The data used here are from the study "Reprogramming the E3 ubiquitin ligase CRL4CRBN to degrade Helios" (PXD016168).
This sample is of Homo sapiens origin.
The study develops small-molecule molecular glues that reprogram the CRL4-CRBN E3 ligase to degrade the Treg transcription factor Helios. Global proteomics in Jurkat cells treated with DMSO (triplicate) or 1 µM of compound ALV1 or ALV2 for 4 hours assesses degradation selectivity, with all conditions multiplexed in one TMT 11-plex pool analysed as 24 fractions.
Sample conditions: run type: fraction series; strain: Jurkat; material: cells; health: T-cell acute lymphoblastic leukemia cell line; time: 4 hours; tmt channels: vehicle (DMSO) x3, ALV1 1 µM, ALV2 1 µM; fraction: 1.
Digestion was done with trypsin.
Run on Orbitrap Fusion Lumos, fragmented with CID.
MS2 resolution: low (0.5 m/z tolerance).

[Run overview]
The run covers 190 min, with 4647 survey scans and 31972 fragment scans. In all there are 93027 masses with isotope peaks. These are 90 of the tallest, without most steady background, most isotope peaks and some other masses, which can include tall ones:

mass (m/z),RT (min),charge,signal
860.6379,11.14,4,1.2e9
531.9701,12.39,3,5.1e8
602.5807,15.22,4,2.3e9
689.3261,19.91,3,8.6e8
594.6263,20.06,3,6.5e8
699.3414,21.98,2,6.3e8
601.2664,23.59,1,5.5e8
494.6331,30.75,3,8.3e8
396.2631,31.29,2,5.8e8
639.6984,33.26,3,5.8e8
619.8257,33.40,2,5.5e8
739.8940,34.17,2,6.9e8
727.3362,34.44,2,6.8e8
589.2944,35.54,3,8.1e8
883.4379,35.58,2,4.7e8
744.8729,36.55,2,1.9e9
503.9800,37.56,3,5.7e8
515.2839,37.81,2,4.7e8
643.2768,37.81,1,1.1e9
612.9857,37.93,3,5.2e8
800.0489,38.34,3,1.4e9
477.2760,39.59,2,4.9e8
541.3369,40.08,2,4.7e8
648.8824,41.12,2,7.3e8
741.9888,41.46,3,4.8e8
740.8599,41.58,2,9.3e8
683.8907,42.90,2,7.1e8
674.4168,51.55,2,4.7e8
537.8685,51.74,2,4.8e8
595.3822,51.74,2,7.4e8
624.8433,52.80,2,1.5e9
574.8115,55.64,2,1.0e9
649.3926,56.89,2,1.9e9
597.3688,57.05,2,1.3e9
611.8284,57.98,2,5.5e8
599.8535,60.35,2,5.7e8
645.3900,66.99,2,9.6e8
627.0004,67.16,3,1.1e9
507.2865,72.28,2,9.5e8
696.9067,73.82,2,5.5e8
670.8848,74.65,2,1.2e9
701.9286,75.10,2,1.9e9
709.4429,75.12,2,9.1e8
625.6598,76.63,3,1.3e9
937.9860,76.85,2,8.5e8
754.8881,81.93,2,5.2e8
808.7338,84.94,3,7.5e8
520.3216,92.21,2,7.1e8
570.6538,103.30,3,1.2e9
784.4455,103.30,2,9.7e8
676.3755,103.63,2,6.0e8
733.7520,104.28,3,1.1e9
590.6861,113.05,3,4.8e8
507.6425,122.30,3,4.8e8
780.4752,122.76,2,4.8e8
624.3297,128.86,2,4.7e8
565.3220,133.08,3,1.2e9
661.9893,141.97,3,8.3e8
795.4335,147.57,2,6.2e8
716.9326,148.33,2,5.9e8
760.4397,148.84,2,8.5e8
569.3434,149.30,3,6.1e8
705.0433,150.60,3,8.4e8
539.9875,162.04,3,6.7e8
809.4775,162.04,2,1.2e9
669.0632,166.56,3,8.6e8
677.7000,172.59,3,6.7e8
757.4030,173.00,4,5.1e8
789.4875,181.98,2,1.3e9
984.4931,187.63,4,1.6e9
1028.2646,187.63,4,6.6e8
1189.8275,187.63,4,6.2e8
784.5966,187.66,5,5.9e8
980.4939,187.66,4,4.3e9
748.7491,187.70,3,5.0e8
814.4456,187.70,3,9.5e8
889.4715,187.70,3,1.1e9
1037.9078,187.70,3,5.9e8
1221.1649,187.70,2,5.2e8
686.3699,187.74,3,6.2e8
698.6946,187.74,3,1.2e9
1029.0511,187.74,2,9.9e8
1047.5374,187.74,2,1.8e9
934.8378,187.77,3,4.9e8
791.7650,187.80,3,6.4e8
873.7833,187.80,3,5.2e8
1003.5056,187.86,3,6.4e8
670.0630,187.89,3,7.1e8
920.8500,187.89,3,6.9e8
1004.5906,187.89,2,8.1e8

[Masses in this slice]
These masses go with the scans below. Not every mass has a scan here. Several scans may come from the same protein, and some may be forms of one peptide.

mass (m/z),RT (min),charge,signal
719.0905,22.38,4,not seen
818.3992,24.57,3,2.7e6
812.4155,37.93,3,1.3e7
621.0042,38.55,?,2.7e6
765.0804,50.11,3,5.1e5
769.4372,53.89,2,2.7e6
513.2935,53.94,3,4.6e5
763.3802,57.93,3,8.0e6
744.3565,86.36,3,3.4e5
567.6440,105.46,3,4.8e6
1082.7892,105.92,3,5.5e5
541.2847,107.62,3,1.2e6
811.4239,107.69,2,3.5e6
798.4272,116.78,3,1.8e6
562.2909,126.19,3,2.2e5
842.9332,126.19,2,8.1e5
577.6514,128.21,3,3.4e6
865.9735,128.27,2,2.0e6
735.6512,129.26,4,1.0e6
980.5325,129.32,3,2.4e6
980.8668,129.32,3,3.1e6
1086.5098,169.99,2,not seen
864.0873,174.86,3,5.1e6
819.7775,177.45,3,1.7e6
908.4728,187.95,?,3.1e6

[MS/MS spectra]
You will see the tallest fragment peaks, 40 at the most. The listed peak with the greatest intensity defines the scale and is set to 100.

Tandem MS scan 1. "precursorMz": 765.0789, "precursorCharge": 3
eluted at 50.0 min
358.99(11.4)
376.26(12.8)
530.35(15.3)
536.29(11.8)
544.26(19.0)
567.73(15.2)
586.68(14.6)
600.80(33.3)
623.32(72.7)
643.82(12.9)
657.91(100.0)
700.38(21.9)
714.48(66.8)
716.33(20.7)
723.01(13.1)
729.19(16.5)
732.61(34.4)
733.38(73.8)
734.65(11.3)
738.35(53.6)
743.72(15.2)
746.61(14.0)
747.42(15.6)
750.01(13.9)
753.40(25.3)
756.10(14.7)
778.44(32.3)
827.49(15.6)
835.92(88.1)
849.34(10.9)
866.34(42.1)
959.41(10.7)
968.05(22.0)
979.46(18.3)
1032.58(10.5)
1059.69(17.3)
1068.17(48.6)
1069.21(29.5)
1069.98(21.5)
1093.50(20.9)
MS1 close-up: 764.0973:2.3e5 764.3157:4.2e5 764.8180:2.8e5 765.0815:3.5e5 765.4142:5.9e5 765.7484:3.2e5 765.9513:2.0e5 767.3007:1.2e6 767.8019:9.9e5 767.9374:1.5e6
Sequence: [TMT6plex]-EK[TMT6plex]PNC[Carbamidomethyl]LNLQDSC[Carbamidomethyl]K[TMT6plex]
Conf.: very high, 99%
Interpreted peaks: 376.26 = y1 | 536.29 = y2 | 544.26 = b5 2+ | 600.80 = b6 2+ | 623.32 = y3 | 657.91 = b7 2+ | 714.48 = b8 2+ | 716.33 = b2 | 738.35 = y4 | 778.44 = b9 2+ | 835.92 = b10 2+ | 849.34 = y5-NH3 | 866.34 = y5 | 968.05 = y12 2+ | 979.46 = y6 | 1093.50 = y7

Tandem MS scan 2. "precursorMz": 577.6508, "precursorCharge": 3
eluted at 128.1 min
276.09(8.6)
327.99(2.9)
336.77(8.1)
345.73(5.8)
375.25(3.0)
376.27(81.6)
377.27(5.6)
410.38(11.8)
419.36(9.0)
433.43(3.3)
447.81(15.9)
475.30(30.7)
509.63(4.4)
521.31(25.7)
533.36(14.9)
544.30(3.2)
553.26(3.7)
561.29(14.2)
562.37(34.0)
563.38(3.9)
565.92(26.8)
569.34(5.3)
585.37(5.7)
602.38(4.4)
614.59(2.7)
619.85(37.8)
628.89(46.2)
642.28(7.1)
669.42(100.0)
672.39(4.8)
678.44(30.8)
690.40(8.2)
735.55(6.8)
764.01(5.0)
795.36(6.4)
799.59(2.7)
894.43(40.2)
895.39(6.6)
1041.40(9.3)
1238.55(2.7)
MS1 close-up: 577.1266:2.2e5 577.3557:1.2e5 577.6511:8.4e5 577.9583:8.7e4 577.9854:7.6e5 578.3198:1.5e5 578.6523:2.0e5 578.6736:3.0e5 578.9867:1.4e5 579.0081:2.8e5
Sequence: [TMT6plex]-SFSEDVFQSVK[TMT6plex]
Conf.: very high, 99%
Interpreted peaks: 276.09 = b3 2+ | 345.73 = y4 2+ | 376.27 = y1 | 377.27 = y1 isotope | 410.38 = y5-H2O 2+ | 419.36 = y5 2+ | 447.81 = b6 2+ | 475.30 = y2 | 521.31 = b7 2+ | 533.36 = b3-H2O | 544.30 = y3-H2O | 562.37 = y3 | 563.38 = y3 isotope | 585.37 = b8 2+ | 619.85 = b9-H2O 2+ | 628.89 = b9 2+ | 669.42 = b10-H2O 2+ | 672.39 = y4-H2O | 678.44 = b10 2+ | 690.40 = y4 | 795.36 = b5 | 894.43 = b6 | 895.39 = b6 isotope | 1041.40 = b7 | 1238.55 = b9-H2O

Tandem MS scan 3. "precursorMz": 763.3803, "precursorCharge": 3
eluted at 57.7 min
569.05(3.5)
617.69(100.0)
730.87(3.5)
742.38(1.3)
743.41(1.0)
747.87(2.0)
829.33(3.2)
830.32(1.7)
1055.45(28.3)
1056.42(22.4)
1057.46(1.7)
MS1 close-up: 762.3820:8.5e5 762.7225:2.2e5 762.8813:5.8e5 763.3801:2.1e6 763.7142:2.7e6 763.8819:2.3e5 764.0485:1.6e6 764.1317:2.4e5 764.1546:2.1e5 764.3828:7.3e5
Sequence: [TMT6plex]-EEEPDPEPPPVTPQVGEGR
Conf.: high, 90%
Interpreted peaks: 569.05 = y11 2+ | 617.69 = y12 2+ | 730.87 = y14 2+ | 742.38 = y7 | 829.33 = b5 | 830.32 = b5 isotope | 1055.45 = b7 | 1056.42 = b7 isotope

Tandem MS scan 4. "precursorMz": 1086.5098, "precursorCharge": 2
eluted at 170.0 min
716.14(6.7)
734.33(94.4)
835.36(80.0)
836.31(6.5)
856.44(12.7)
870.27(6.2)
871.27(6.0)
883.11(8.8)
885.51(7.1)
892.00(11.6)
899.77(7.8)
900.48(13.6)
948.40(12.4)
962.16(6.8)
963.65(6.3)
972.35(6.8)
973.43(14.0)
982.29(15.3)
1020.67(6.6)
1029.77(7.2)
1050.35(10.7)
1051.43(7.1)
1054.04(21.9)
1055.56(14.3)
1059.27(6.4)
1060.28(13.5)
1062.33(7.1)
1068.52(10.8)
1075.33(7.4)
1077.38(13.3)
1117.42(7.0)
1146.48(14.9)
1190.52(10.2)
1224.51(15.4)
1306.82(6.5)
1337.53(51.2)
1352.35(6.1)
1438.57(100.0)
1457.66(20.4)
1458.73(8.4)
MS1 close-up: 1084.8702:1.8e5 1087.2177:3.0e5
Sequence: none found

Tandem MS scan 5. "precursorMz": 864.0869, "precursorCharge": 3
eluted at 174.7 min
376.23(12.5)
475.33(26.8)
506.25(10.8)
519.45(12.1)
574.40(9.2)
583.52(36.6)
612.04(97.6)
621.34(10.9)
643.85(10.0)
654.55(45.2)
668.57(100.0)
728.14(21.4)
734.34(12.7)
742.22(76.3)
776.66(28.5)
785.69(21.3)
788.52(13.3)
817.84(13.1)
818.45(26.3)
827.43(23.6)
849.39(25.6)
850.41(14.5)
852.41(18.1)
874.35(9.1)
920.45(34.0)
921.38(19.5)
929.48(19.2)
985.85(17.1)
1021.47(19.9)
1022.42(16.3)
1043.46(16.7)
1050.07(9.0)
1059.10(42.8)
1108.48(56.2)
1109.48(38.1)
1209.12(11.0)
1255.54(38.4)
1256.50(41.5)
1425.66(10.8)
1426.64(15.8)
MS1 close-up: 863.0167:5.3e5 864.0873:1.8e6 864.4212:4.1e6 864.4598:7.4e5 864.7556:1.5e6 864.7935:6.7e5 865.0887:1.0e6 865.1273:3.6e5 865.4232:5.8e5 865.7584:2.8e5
Sequence: [TMT6plex]-QDHTYYQGLFSTADLDSMLR
Conf.: very high, 99%
Interpreted peaks: 506.25 = y4 | 519.45 = b6 2+ | 583.52 = b7 2+ | 612.04 = b8 2+ | 621.34 = y5 | 668.57 = b9 2+ | 734.34 = y6 | 742.22 = b10 2+ | 785.69 = b11 2+ | 849.39 = y7 | 850.41 = y7 isotope | 874.35 = b5 | 920.45 = y8 | 921.38 = y8 isotope | 985.85 = b15 2+ | 1021.47 = y9 | 1022.42 = y9 isotope | 1043.46 = b16 2+ | 1108.48 = y10 | 1109.48 = y10 isotope | 1255.54 = y11 | 1425.66 = y13

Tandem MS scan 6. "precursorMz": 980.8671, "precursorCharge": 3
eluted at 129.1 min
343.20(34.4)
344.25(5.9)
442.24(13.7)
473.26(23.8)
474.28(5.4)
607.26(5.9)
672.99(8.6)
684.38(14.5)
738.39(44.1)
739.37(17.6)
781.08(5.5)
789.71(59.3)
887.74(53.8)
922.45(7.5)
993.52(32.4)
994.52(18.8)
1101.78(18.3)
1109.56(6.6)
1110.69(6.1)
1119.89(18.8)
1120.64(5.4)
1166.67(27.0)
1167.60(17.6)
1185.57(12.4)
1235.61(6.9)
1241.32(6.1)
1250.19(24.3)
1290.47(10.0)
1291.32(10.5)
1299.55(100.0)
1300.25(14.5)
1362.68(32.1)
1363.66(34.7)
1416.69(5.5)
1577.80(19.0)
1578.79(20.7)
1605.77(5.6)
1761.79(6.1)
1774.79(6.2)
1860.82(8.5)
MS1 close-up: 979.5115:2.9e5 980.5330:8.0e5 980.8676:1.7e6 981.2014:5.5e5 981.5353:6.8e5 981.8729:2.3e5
Sequence: [TMT6plex]-ATAPPAPSAPNSAPSNLGPQTVLEVPAR as its M+1 isotope
Conf.: moderate, 80%
Alternatives: [TMT6plex]-ATAPPAPSAPNSAPSN[Deamidated]LGPQTVLEVPAR (very low, 5%); [TMT6plex]-ATAPPAPSAPN[Deamidated]SAPSNLGPQTVLEVPAR (very low, 5%)
Interpreted peaks for the first candidate: 343.20 = y3 | 442.24 = y4 | 473.26 = b3 | 474.28 = b3 isotope | 684.38 = y6 | 738.39 = b6 | 739.37 = b6 isotope | 789.71 = y15 2+ | 887.74 = b17 2+ | 922.45 = b8 | 993.52 = b9 | 1101.78 = y22 2+ | 1109.56 = y10 | 1119.89 = b22-H2O 2+ | 1166.67 = y11 | 1167.60 = y11 isotope | 1185.57 = y24 2+ or b23 2+ | 1290.47 = b25-H2O 2+ | 1299.55 = b25 2+ | 1362.68 = b13 | 1577.80 = y15 | 1578.79 = y15 isotope

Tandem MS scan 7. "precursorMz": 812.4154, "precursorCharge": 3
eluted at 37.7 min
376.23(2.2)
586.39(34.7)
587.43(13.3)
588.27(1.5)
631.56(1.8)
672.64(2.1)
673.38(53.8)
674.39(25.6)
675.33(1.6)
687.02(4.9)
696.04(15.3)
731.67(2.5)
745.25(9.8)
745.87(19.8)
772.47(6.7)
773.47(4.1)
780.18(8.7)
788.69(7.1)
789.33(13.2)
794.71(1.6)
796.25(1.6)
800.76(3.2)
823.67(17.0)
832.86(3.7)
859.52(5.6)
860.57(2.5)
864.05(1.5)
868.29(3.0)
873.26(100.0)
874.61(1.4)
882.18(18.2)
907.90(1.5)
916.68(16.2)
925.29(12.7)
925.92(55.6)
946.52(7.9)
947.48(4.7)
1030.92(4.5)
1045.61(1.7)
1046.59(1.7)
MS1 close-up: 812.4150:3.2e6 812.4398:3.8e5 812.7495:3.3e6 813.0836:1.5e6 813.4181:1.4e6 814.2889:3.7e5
Sequence: [TMT6plex]-NHSDSSTSESEVSSVSPLK[TMT6plex]
Conf.: very high, 99%
Interpreted peaks: 376.23 = y1 | 586.39 = y3 | 587.43 = y3 isotope | 673.38 = y4 | 674.39 = y4 isotope | 696.04 = y11 2+ or b11 2+ | 745.25 = b12 2+ | 772.47 = y5 | 773.47 = y5 isotope | 789.33 = b13 2+ | 859.52 = y6 | 860.57 = y6 isotope | 873.26 = b15-H2O 2+ or b15-NH3 2+ | 882.18 = b15 2+ | 916.68 = b16-H2O 2+ or b16-NH3 2+ | 925.29 = b16 2+ | 946.52 = y7 | 947.48 = y7 isotope | 1030.92 = b18 2+

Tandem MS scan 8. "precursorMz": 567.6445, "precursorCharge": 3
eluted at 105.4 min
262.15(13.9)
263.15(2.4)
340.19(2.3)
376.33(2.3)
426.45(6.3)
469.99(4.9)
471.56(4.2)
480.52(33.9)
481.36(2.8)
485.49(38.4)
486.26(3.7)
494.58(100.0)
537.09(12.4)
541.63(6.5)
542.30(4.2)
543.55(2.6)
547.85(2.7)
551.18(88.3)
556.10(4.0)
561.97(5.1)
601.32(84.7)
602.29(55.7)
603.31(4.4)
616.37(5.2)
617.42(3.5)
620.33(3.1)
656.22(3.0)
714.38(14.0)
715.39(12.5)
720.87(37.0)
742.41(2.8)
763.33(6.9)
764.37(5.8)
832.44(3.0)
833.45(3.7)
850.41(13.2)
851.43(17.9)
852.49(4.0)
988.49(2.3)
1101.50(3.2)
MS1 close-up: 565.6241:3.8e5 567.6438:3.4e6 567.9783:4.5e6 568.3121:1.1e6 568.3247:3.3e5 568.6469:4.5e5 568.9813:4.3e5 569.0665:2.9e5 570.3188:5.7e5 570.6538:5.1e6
Sequence: [TMT6plex]-ESGLFSHLPLESR
Conf.: very high, 99%
Interpreted peaks: 262.15 = y2 | 426.45 = y7 2+ | 469.99 = y8 2+ | 485.49 = b7-H2O 2+ | 494.58 = b7 2+ | 543.55 = y9 2+ | 551.18 = b8 2+ | 601.32 = y5 | 616.37 = b4 | 714.38 = y6 | 720.87 = b11 2+ | 763.33 = b5 | 832.44 = b6-H2O | 833.45 = y7-H2O | 850.41 = b6 | 851.43 = y7 | 852.49 = y7 isotope

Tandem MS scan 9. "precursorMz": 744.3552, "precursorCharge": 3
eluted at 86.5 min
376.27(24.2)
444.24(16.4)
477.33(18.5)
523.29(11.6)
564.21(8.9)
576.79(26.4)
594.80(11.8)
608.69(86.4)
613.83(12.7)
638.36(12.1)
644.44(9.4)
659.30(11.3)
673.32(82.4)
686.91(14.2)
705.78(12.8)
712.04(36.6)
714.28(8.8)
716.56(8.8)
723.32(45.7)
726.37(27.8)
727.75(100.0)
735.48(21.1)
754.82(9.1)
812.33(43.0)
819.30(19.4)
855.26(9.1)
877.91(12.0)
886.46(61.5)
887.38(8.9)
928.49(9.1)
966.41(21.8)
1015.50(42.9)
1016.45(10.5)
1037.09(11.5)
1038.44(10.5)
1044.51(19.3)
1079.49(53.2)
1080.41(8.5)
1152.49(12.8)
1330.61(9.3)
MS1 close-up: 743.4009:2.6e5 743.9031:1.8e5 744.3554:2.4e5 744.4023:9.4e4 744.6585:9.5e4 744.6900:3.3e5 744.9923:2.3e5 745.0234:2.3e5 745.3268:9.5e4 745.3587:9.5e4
Sequence: [TMT6plex]-GDQC[Carbamidomethyl]EFLHEYDMTK[TMT6plex]
Conf.: very high, 99%
Interpreted peaks: 376.27 = y1 | 477.33 = y2 | 576.79 = y7 2+ | 608.69 = b8 2+ | 673.32 = b9 2+ | 723.32 = y4 | 754.82 = b10 2+ | 812.33 = b11 2+ | 819.30 = b5 | 877.91 = b12 2+ | 886.46 = y5 | 887.38 = y5 isotope | 928.49 = b13 2+ | 966.41 = b6 | 1015.50 = y6 | 1016.45 = y6 isotope | 1079.49 = b7 | 1080.41 = b7 isotope | 1152.49 = y7

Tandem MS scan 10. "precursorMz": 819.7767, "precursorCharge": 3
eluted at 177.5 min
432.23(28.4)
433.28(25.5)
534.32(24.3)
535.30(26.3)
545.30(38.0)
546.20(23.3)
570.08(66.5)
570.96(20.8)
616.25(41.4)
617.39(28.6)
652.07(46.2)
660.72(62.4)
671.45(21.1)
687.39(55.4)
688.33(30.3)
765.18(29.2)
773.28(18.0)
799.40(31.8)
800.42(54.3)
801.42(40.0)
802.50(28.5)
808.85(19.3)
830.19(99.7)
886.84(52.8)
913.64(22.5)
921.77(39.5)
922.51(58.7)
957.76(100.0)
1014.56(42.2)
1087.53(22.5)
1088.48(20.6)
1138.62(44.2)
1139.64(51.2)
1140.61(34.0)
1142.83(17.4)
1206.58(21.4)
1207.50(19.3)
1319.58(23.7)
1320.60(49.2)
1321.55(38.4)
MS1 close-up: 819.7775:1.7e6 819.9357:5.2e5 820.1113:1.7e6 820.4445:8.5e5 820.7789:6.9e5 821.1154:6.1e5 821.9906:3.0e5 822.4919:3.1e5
Sequence: [TMT6plex]-QLTVQMM[Oxidation]QNPQILAALQER
Conf.: low, 55%
Alternatives: [TMT6plex]-QLTVQM[Oxidation]MQNPQILAALQER (low, 45%)
Interpreted peaks for the first candidate: 432.23 = y3 | 545.30 = y4 | 570.08 = y10 2+ | 616.25 = y5 | 660.72 = b9 2+ | 671.45 = b4 | 687.39 = y6 | 688.33 = y6 isotope | 773.28 = b11 2+ | 799.40 = b5 | 800.42 = y7 | 830.19 = y14 2+ | 913.64 = y8 | 921.77 = b14 2+ | 1138.62 = y10 | 1319.58 = b9

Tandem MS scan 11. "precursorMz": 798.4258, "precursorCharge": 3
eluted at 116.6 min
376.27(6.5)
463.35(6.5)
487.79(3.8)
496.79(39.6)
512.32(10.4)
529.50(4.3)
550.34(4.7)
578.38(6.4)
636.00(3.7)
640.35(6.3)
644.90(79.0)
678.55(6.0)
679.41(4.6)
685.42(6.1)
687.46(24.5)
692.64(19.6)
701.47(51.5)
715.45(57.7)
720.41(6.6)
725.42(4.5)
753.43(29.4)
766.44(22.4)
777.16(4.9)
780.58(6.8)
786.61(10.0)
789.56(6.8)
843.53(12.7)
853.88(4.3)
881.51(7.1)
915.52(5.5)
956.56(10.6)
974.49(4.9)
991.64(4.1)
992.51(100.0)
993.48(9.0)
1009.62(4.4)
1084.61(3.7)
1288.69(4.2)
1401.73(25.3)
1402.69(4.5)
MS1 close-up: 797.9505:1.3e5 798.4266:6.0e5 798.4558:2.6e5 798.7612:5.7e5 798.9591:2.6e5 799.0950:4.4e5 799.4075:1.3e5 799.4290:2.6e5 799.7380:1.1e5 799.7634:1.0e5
Sequence: [TMT6plex]-VSLSAPMTTNGLPESTDSK[TMT6plex]
Conf.: very high, 99%
Interpreted peaks: 376.27 = y1 | 463.35 = y2 | 496.79 = y7 2+ | 512.32 = b3-NH3 | 529.50 = b3 | 550.34 = b9-H2O 2+ | 578.38 = y3 | 636.00 = b11-H2O 2+ | 644.90 = b11 2+ | 687.46 = b5 | 692.64 = b12-H2O 2+ | 701.47 = b12 2+ | 766.44 = y5 | 853.88 = y14 2+ | 915.52 = b7 | 974.49 = y7-H2O | 992.51 = y7 | 993.48 = y7 isotope | 1009.62 = b18 2+ | 1288.69 = b11 | 1401.73 = b12 | 1402.69 = b12 isotope

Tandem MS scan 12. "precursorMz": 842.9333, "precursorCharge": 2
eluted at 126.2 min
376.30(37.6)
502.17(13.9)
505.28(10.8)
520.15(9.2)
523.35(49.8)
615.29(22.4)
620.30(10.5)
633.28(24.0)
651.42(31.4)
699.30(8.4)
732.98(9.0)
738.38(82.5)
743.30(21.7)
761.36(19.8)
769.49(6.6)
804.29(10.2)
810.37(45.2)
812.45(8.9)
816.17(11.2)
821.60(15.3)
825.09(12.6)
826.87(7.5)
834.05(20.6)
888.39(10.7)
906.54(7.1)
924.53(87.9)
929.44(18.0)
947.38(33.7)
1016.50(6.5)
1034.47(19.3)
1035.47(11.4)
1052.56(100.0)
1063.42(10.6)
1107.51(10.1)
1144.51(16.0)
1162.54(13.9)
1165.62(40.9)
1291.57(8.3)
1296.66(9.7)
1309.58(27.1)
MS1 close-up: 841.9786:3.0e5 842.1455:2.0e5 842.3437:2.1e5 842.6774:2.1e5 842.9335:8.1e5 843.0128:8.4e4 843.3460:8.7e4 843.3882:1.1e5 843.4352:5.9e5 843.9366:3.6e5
Sequence: TGETMIQWSQFK[TMT6plex]
Conf.: very high, 99%
Interpreted peaks: 376.30 = y1 | 502.17 = b5-H2O | 505.28 = y2-H2O | 520.15 = b5 | 523.35 = y2 | 615.29 = b6-H2O | 633.28 = b6 | 651.42 = y3 | 699.30 = y9 2+ | 738.38 = y4 | 743.30 = b7-H2O | 761.36 = b7 | 834.05 = parent-H2O 2+ | 906.54 = y5-H2O | 924.53 = y5 | 929.44 = b8-H2O | 947.38 = b8 | 1016.50 = b9-H2O | 1034.47 = b9 | 1035.47 = b9 isotope | 1052.56 = y6 | 1144.51 = b10-H2O | 1162.54 = b10 | 1165.62 = y7 | 1291.57 = b11-H2O | 1296.66 = y8 | 1309.58 = b11

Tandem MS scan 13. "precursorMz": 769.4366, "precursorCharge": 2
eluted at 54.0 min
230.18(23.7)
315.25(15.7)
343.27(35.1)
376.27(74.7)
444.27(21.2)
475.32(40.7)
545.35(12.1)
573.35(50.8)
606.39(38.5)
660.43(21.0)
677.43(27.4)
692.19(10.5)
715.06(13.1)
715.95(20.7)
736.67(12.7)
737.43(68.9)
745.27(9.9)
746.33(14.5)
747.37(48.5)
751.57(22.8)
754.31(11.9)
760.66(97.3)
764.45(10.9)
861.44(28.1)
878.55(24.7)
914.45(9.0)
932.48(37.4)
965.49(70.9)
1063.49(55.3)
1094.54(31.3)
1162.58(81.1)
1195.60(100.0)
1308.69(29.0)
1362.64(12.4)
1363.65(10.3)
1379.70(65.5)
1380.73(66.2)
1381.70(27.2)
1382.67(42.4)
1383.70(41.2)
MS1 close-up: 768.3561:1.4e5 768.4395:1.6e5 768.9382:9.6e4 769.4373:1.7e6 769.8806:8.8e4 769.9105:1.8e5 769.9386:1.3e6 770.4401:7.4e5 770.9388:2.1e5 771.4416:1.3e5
Sequence: [TMT6plex]-LTESNSAMVK[TMT6plex]
Conf.: very high, 99%
Interpreted peaks: 315.25 = a1 | 343.27 = b1 | 376.27 = y1 | 444.27 = b2 | 475.32 = y2 | 545.35 = a3 | 573.35 = b3 | 606.39 = y3 | 660.43 = b4 or y4-NH3 | 677.43 = y4 | 747.37 = y5-NH3 | 760.66 = parent-H2O 2+ | 764.45 = y5 | 861.44 = b6 | 878.55 = y6 | 914.45 = b7-H2O | 932.48 = b7 | 965.49 = y7 | 1063.49 = b8 | 1094.54 = y8 | 1162.58 = b9 | 1195.60 = y9

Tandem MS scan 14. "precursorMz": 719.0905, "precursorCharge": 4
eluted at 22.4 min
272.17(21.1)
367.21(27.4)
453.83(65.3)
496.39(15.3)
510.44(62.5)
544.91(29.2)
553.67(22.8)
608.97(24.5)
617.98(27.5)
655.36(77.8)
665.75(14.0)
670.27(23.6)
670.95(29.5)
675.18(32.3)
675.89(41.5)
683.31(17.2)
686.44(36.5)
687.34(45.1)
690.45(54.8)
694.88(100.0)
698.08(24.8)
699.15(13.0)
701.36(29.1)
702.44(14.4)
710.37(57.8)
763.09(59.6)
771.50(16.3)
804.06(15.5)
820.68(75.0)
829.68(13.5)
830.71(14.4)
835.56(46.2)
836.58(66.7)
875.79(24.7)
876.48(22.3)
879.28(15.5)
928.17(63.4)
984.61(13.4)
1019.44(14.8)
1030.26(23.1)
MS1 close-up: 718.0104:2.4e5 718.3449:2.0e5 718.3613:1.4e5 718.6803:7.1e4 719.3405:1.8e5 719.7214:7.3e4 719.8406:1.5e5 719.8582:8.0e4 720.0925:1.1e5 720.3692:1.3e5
Sequence: [TMT6plex]-HPPDDDLSQDSPEQEASK[TMT6plex]S[Phospho]PR
Conf.: moderate, 80%
Alternatives: [TMT6plex]-HPPDDDLSQDSPEQEAS[Phospho]K[TMT6plex]SPR (very low, 15%)
Interpreted peaks for the first candidate: 272.17 = y2 | 367.21 = b1 | 453.83 = b6 2+ | 510.44 = b7 2+ | 553.67 = b8 2+ | 617.98 = b9 2+ | 675.18 = b10 2+ | 694.88 = parent-H3PO4 4+ | 763.09 = y11 2+ | 771.50 = y12-H3PO4 2+ or y19-H3PO4 3+ | 804.06 = y19 3+ or y20-H3PO4 3+ | 820.68 = y12 2+ | 835.56 = y13-H3PO4 2+ or b19-H3PO4 3+ | 836.58 = y20 3+ | 879.28 = y14-H3PO4 2+ | 928.17 = y14 2+ | 984.61 = y15 2+ | 1019.44 = b7

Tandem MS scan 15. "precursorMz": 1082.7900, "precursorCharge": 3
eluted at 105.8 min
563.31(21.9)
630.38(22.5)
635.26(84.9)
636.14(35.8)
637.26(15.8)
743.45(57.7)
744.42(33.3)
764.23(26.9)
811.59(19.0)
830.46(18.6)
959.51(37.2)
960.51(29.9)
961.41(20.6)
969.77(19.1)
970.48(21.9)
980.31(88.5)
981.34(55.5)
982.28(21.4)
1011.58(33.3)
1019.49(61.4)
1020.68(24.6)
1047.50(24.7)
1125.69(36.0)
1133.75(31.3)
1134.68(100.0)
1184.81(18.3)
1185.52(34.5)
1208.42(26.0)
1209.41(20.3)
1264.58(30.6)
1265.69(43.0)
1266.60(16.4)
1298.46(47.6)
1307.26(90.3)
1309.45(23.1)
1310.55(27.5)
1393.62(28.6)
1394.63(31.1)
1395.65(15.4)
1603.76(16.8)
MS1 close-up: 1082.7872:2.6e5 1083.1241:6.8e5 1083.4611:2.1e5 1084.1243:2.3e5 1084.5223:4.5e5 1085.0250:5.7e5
Sequence: [TMT6plex]-TGEILSESSMENDDEATEVTDEPM[Oxidation]EQD
Conf.: high, 90%
Interpreted peaks: 630.38 = b4 | 635.26 = y5 | 636.14 = y5 isotope | 743.45 = b5 | 744.42 = b5 isotope | 764.23 = y6 | 830.46 = b6 | 959.51 = b7 | 969.77 = b16 2+ | 980.31 = y8 | 981.34 = y8 isotope | 1133.75 = b19 2+ or b9 | 1184.81 = b20 2+ | 1208.42 = y10 | 1209.41 = y10 isotope | 1264.58 = b10 | 1309.45 = y11 | 1393.62 = b11 | 1394.63 = b11 isotope

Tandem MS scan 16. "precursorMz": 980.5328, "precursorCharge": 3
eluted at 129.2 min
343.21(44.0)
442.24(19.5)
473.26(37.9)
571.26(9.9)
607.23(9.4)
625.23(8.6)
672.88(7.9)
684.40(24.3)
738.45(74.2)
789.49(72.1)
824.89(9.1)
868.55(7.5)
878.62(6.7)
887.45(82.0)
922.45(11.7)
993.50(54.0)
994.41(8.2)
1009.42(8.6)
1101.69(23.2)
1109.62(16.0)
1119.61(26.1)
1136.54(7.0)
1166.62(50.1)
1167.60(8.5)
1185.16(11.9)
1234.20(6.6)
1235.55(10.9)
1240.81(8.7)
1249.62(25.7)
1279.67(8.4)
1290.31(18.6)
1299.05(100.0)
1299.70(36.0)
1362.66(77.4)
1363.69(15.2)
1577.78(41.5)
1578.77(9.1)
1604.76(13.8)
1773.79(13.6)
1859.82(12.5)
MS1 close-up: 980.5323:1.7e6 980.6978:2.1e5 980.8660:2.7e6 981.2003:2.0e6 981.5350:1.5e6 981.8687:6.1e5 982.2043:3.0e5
Sequence: [TMT6plex]-ATAPPAPSAPNSAPSNLGPQTVLEVPAR
Conf.: very high, 99%
Interpreted peaks: 343.21 = y3 | 442.24 = y4 | 473.26 = b3 | 571.26 = y5 | 672.88 = b13-H2O 2+ | 684.40 = y6 | 738.45 = b6 | 789.49 = y15 2+ | 824.89 = y16 2+ | 868.55 = y17 2+ | 878.62 = b17-H2O 2+ | 887.45 = b17 2+ | 922.45 = b8 | 993.50 = b9 | 994.41 = b9 isotope | 1009.42 = y20 2+ | 1101.69 = y22 2+ | 1109.62 = y10 | 1119.61 = b22-H2O 2+ | 1166.62 = y11 | 1167.60 = y11 isotope | 1185.16 = b23 2+ | 1234.20 = y25 2+ | 1240.81 = b24-H2O 2+ | 1249.62 = b24 2+ | 1279.67 = y12 | 1290.31 = b25-H2O 2+ | 1299.05 = b25 2+ | 1362.66 = b13 | 1363.69 = b13 isotope | 1577.78 = y15 | 1578.77 = y15 isotope | 1773.79 = b17

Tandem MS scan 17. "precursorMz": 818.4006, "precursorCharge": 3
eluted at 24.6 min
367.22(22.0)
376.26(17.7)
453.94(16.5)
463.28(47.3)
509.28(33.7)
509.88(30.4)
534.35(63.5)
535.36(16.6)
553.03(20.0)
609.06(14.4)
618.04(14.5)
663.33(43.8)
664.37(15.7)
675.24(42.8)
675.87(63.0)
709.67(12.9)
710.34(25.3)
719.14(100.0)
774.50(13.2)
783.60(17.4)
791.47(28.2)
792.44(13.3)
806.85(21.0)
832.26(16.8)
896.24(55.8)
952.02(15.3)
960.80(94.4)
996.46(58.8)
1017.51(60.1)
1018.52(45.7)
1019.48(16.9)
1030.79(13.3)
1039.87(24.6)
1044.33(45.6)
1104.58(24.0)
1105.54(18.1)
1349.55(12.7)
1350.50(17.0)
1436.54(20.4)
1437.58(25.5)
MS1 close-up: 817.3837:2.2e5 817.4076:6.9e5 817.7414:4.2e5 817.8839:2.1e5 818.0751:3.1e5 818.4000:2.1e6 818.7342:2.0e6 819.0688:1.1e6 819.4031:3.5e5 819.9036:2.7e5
Sequence: [TMT6plex]-HPPDDDLSQDSPEQEASK[TMT6plex]
Conf.: very high, 99%
Interpreted peaks: 367.22 = b1 | 376.26 = y1 | 453.94 = b6 2+ | 463.28 = y2 | 509.28 = y7 2+ | 534.35 = y3 | 535.36 = y3 isotope | 553.03 = y8 2+ | 609.06 = b9-H2O 2+ | 618.04 = b9 2+ | 663.33 = y4 | 664.37 = y4 isotope | 675.24 = b10 2+ | 719.14 = b11 2+ | 774.50 = y12 2+ | 791.47 = y5 | 792.44 = y5 isotope | 832.26 = y13 2+ or b13 2+ | 896.24 = b14 2+ | 960.80 = b15 2+ | 1017.51 = y7 | 1018.52 = y7 isotope | 1039.87 = b17 2+ | 1044.33 = y17 2+ | 1104.58 = y8 | 1105.54 = y8 isotope | 1349.55 = b10 | 1436.54 = b11

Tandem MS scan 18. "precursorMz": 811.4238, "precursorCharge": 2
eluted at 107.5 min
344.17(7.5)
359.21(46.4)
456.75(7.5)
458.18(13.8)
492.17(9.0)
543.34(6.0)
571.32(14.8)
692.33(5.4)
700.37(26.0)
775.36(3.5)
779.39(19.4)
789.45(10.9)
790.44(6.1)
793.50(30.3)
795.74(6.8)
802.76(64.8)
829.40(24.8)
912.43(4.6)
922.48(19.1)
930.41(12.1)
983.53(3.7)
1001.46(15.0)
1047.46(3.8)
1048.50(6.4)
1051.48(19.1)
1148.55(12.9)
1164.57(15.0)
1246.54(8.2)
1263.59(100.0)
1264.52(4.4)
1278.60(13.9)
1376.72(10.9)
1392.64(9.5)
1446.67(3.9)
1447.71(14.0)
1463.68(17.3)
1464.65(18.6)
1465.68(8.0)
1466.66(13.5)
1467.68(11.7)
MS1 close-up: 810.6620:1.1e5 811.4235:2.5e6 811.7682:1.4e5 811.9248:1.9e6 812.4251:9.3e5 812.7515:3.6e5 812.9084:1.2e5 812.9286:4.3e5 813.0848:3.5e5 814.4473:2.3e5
Sequence: [TMT6plex]-NNLEETAFDIAR
Conf.: very high, 99%
Interpreted peaks: 344.17 = b1 | 359.21 = y3 | 458.18 = b2 | 543.34 = a3 | 571.32 = b3 | 692.33 = y6 | 700.37 = b4 | 775.36 = y7-H2O | 793.50 = y7 | 802.76 = parent-H2O 2+ | 829.40 = b5 | 912.43 = b6-H2O | 922.48 = y8 | 930.41 = b6 | 983.53 = b7-H2O | 1001.46 = b7 | 1051.48 = y9 | 1148.55 = b8 | 1164.57 = y10 | 1246.54 = b9-NH3 | 1263.59 = b9 | 1264.52 = b9 isotope | 1278.60 = y11 | 1376.72 = b10 | 1447.71 = b11

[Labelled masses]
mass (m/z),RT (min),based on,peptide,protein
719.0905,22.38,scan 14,[TMT6plex]-HPPDDDLSQDSPEQEASK[TMT6plex]S[Phospho]PR (site uncertain),FOXJ2
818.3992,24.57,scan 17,[TMT6plex]-HPPDDDLSQDSPEQEASK[TMT6plex],FOXJ2
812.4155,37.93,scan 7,[TMT6plex]-NHSDSSTSESEVSSVSPLK[TMT6plex],PPP4R2
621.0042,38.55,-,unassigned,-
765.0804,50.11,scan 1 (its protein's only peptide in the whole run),[TMT6plex]-EK[TMT6plex]PNC[Carbamidomethyl]LNLQDSC[Carbamidomethyl]K[TMT6plex],GFRA1 (rests on one peptide)
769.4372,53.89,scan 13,[TMT6plex]-LTESNSAMVK[TMT6plex],NCOR2
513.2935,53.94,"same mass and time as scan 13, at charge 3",[TMT6plex]-LTESNSAMVK[TMT6plex],NCOR2
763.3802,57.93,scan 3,[TMT6plex]-EEEPDPEPPPVTPQVGEGR,SMG5
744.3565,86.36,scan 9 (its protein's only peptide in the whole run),[TMT6plex]-GDQC[Carbamidomethyl]EFLHEYDMTK[TMT6plex],CPSF4 (rests on one peptide)
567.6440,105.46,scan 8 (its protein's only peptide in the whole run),[TMT6plex]-ESGLFSHLPLESR,PDE7A (rests on one peptide)
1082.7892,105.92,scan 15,[TMT6plex]-TGEILSESSMENDDEATEVTDEPM[Oxidation]EQD,PPP4R2
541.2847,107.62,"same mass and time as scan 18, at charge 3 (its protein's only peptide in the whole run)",[TMT6plex]-NNLEETAFDIAR,ANKRD49 (rests on one peptide)
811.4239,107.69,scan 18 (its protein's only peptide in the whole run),[TMT6plex]-NNLEETAFDIAR,ANKRD49 (rests on one peptide)
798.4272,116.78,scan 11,[TMT6plex]-VSLSAPMTTNGLPESTDSK[TMT6plex],PPP4R2
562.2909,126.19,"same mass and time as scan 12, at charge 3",TGETMIQWSQFK[TMT6plex],PPP4R2
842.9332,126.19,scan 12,TGETMIQWSQFK[TMT6plex],PPP4R2
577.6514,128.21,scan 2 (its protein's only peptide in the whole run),[TMT6plex]-SFSEDVFQSVK[TMT6plex],AKAP11 (rests on one peptide)
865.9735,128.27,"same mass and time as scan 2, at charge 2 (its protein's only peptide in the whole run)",[TMT6plex]-SFSEDVFQSVK[TMT6plex],AKAP11 (rests on one peptide)
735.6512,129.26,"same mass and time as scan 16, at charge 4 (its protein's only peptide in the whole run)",[TMT6plex]-ATAPPAPSAPNSAPSNLGPQTVLEVPAR,C16orf54 (rests on one peptide)
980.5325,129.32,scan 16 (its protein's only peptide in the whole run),[TMT6plex]-ATAPPAPSAPNSAPSNLGPQTVLEVPAR,C16orf54 (rests on one peptide)
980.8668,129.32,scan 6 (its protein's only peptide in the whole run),[TMT6plex]-ATAPPAPSAPNSAPSNLGPQTVLEVPAR as its M+1 isotope (uncertain),C16orf54 (rests on one peptide)
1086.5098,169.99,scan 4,unassigned,-
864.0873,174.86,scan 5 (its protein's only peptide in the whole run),[TMT6plex]-QDHTYYQGLFSTADLDSMLR,RIOX1 (rests on one peptide)
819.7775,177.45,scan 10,[TMT6plex]-QLTVQMM[Oxidation]QNPQILAALQER (site uncertain),NAP1L1
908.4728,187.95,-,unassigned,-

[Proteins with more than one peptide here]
- Scans 7, 11, 12 and 15: 4 peptides of Serine/threonine-protein phosphatase 4 regulatory subunit 2 (PPP4R2, Q9NY27). These scans cover residues 35-46, 182-200, 211-229 and 391-417 of its 417 residues.
- Scans 14 and 17: 2 peptides of Forkhead box protein J2 (FOXJ2, Q9P0K8). These scans cover residues 154-174 of its 574 residues.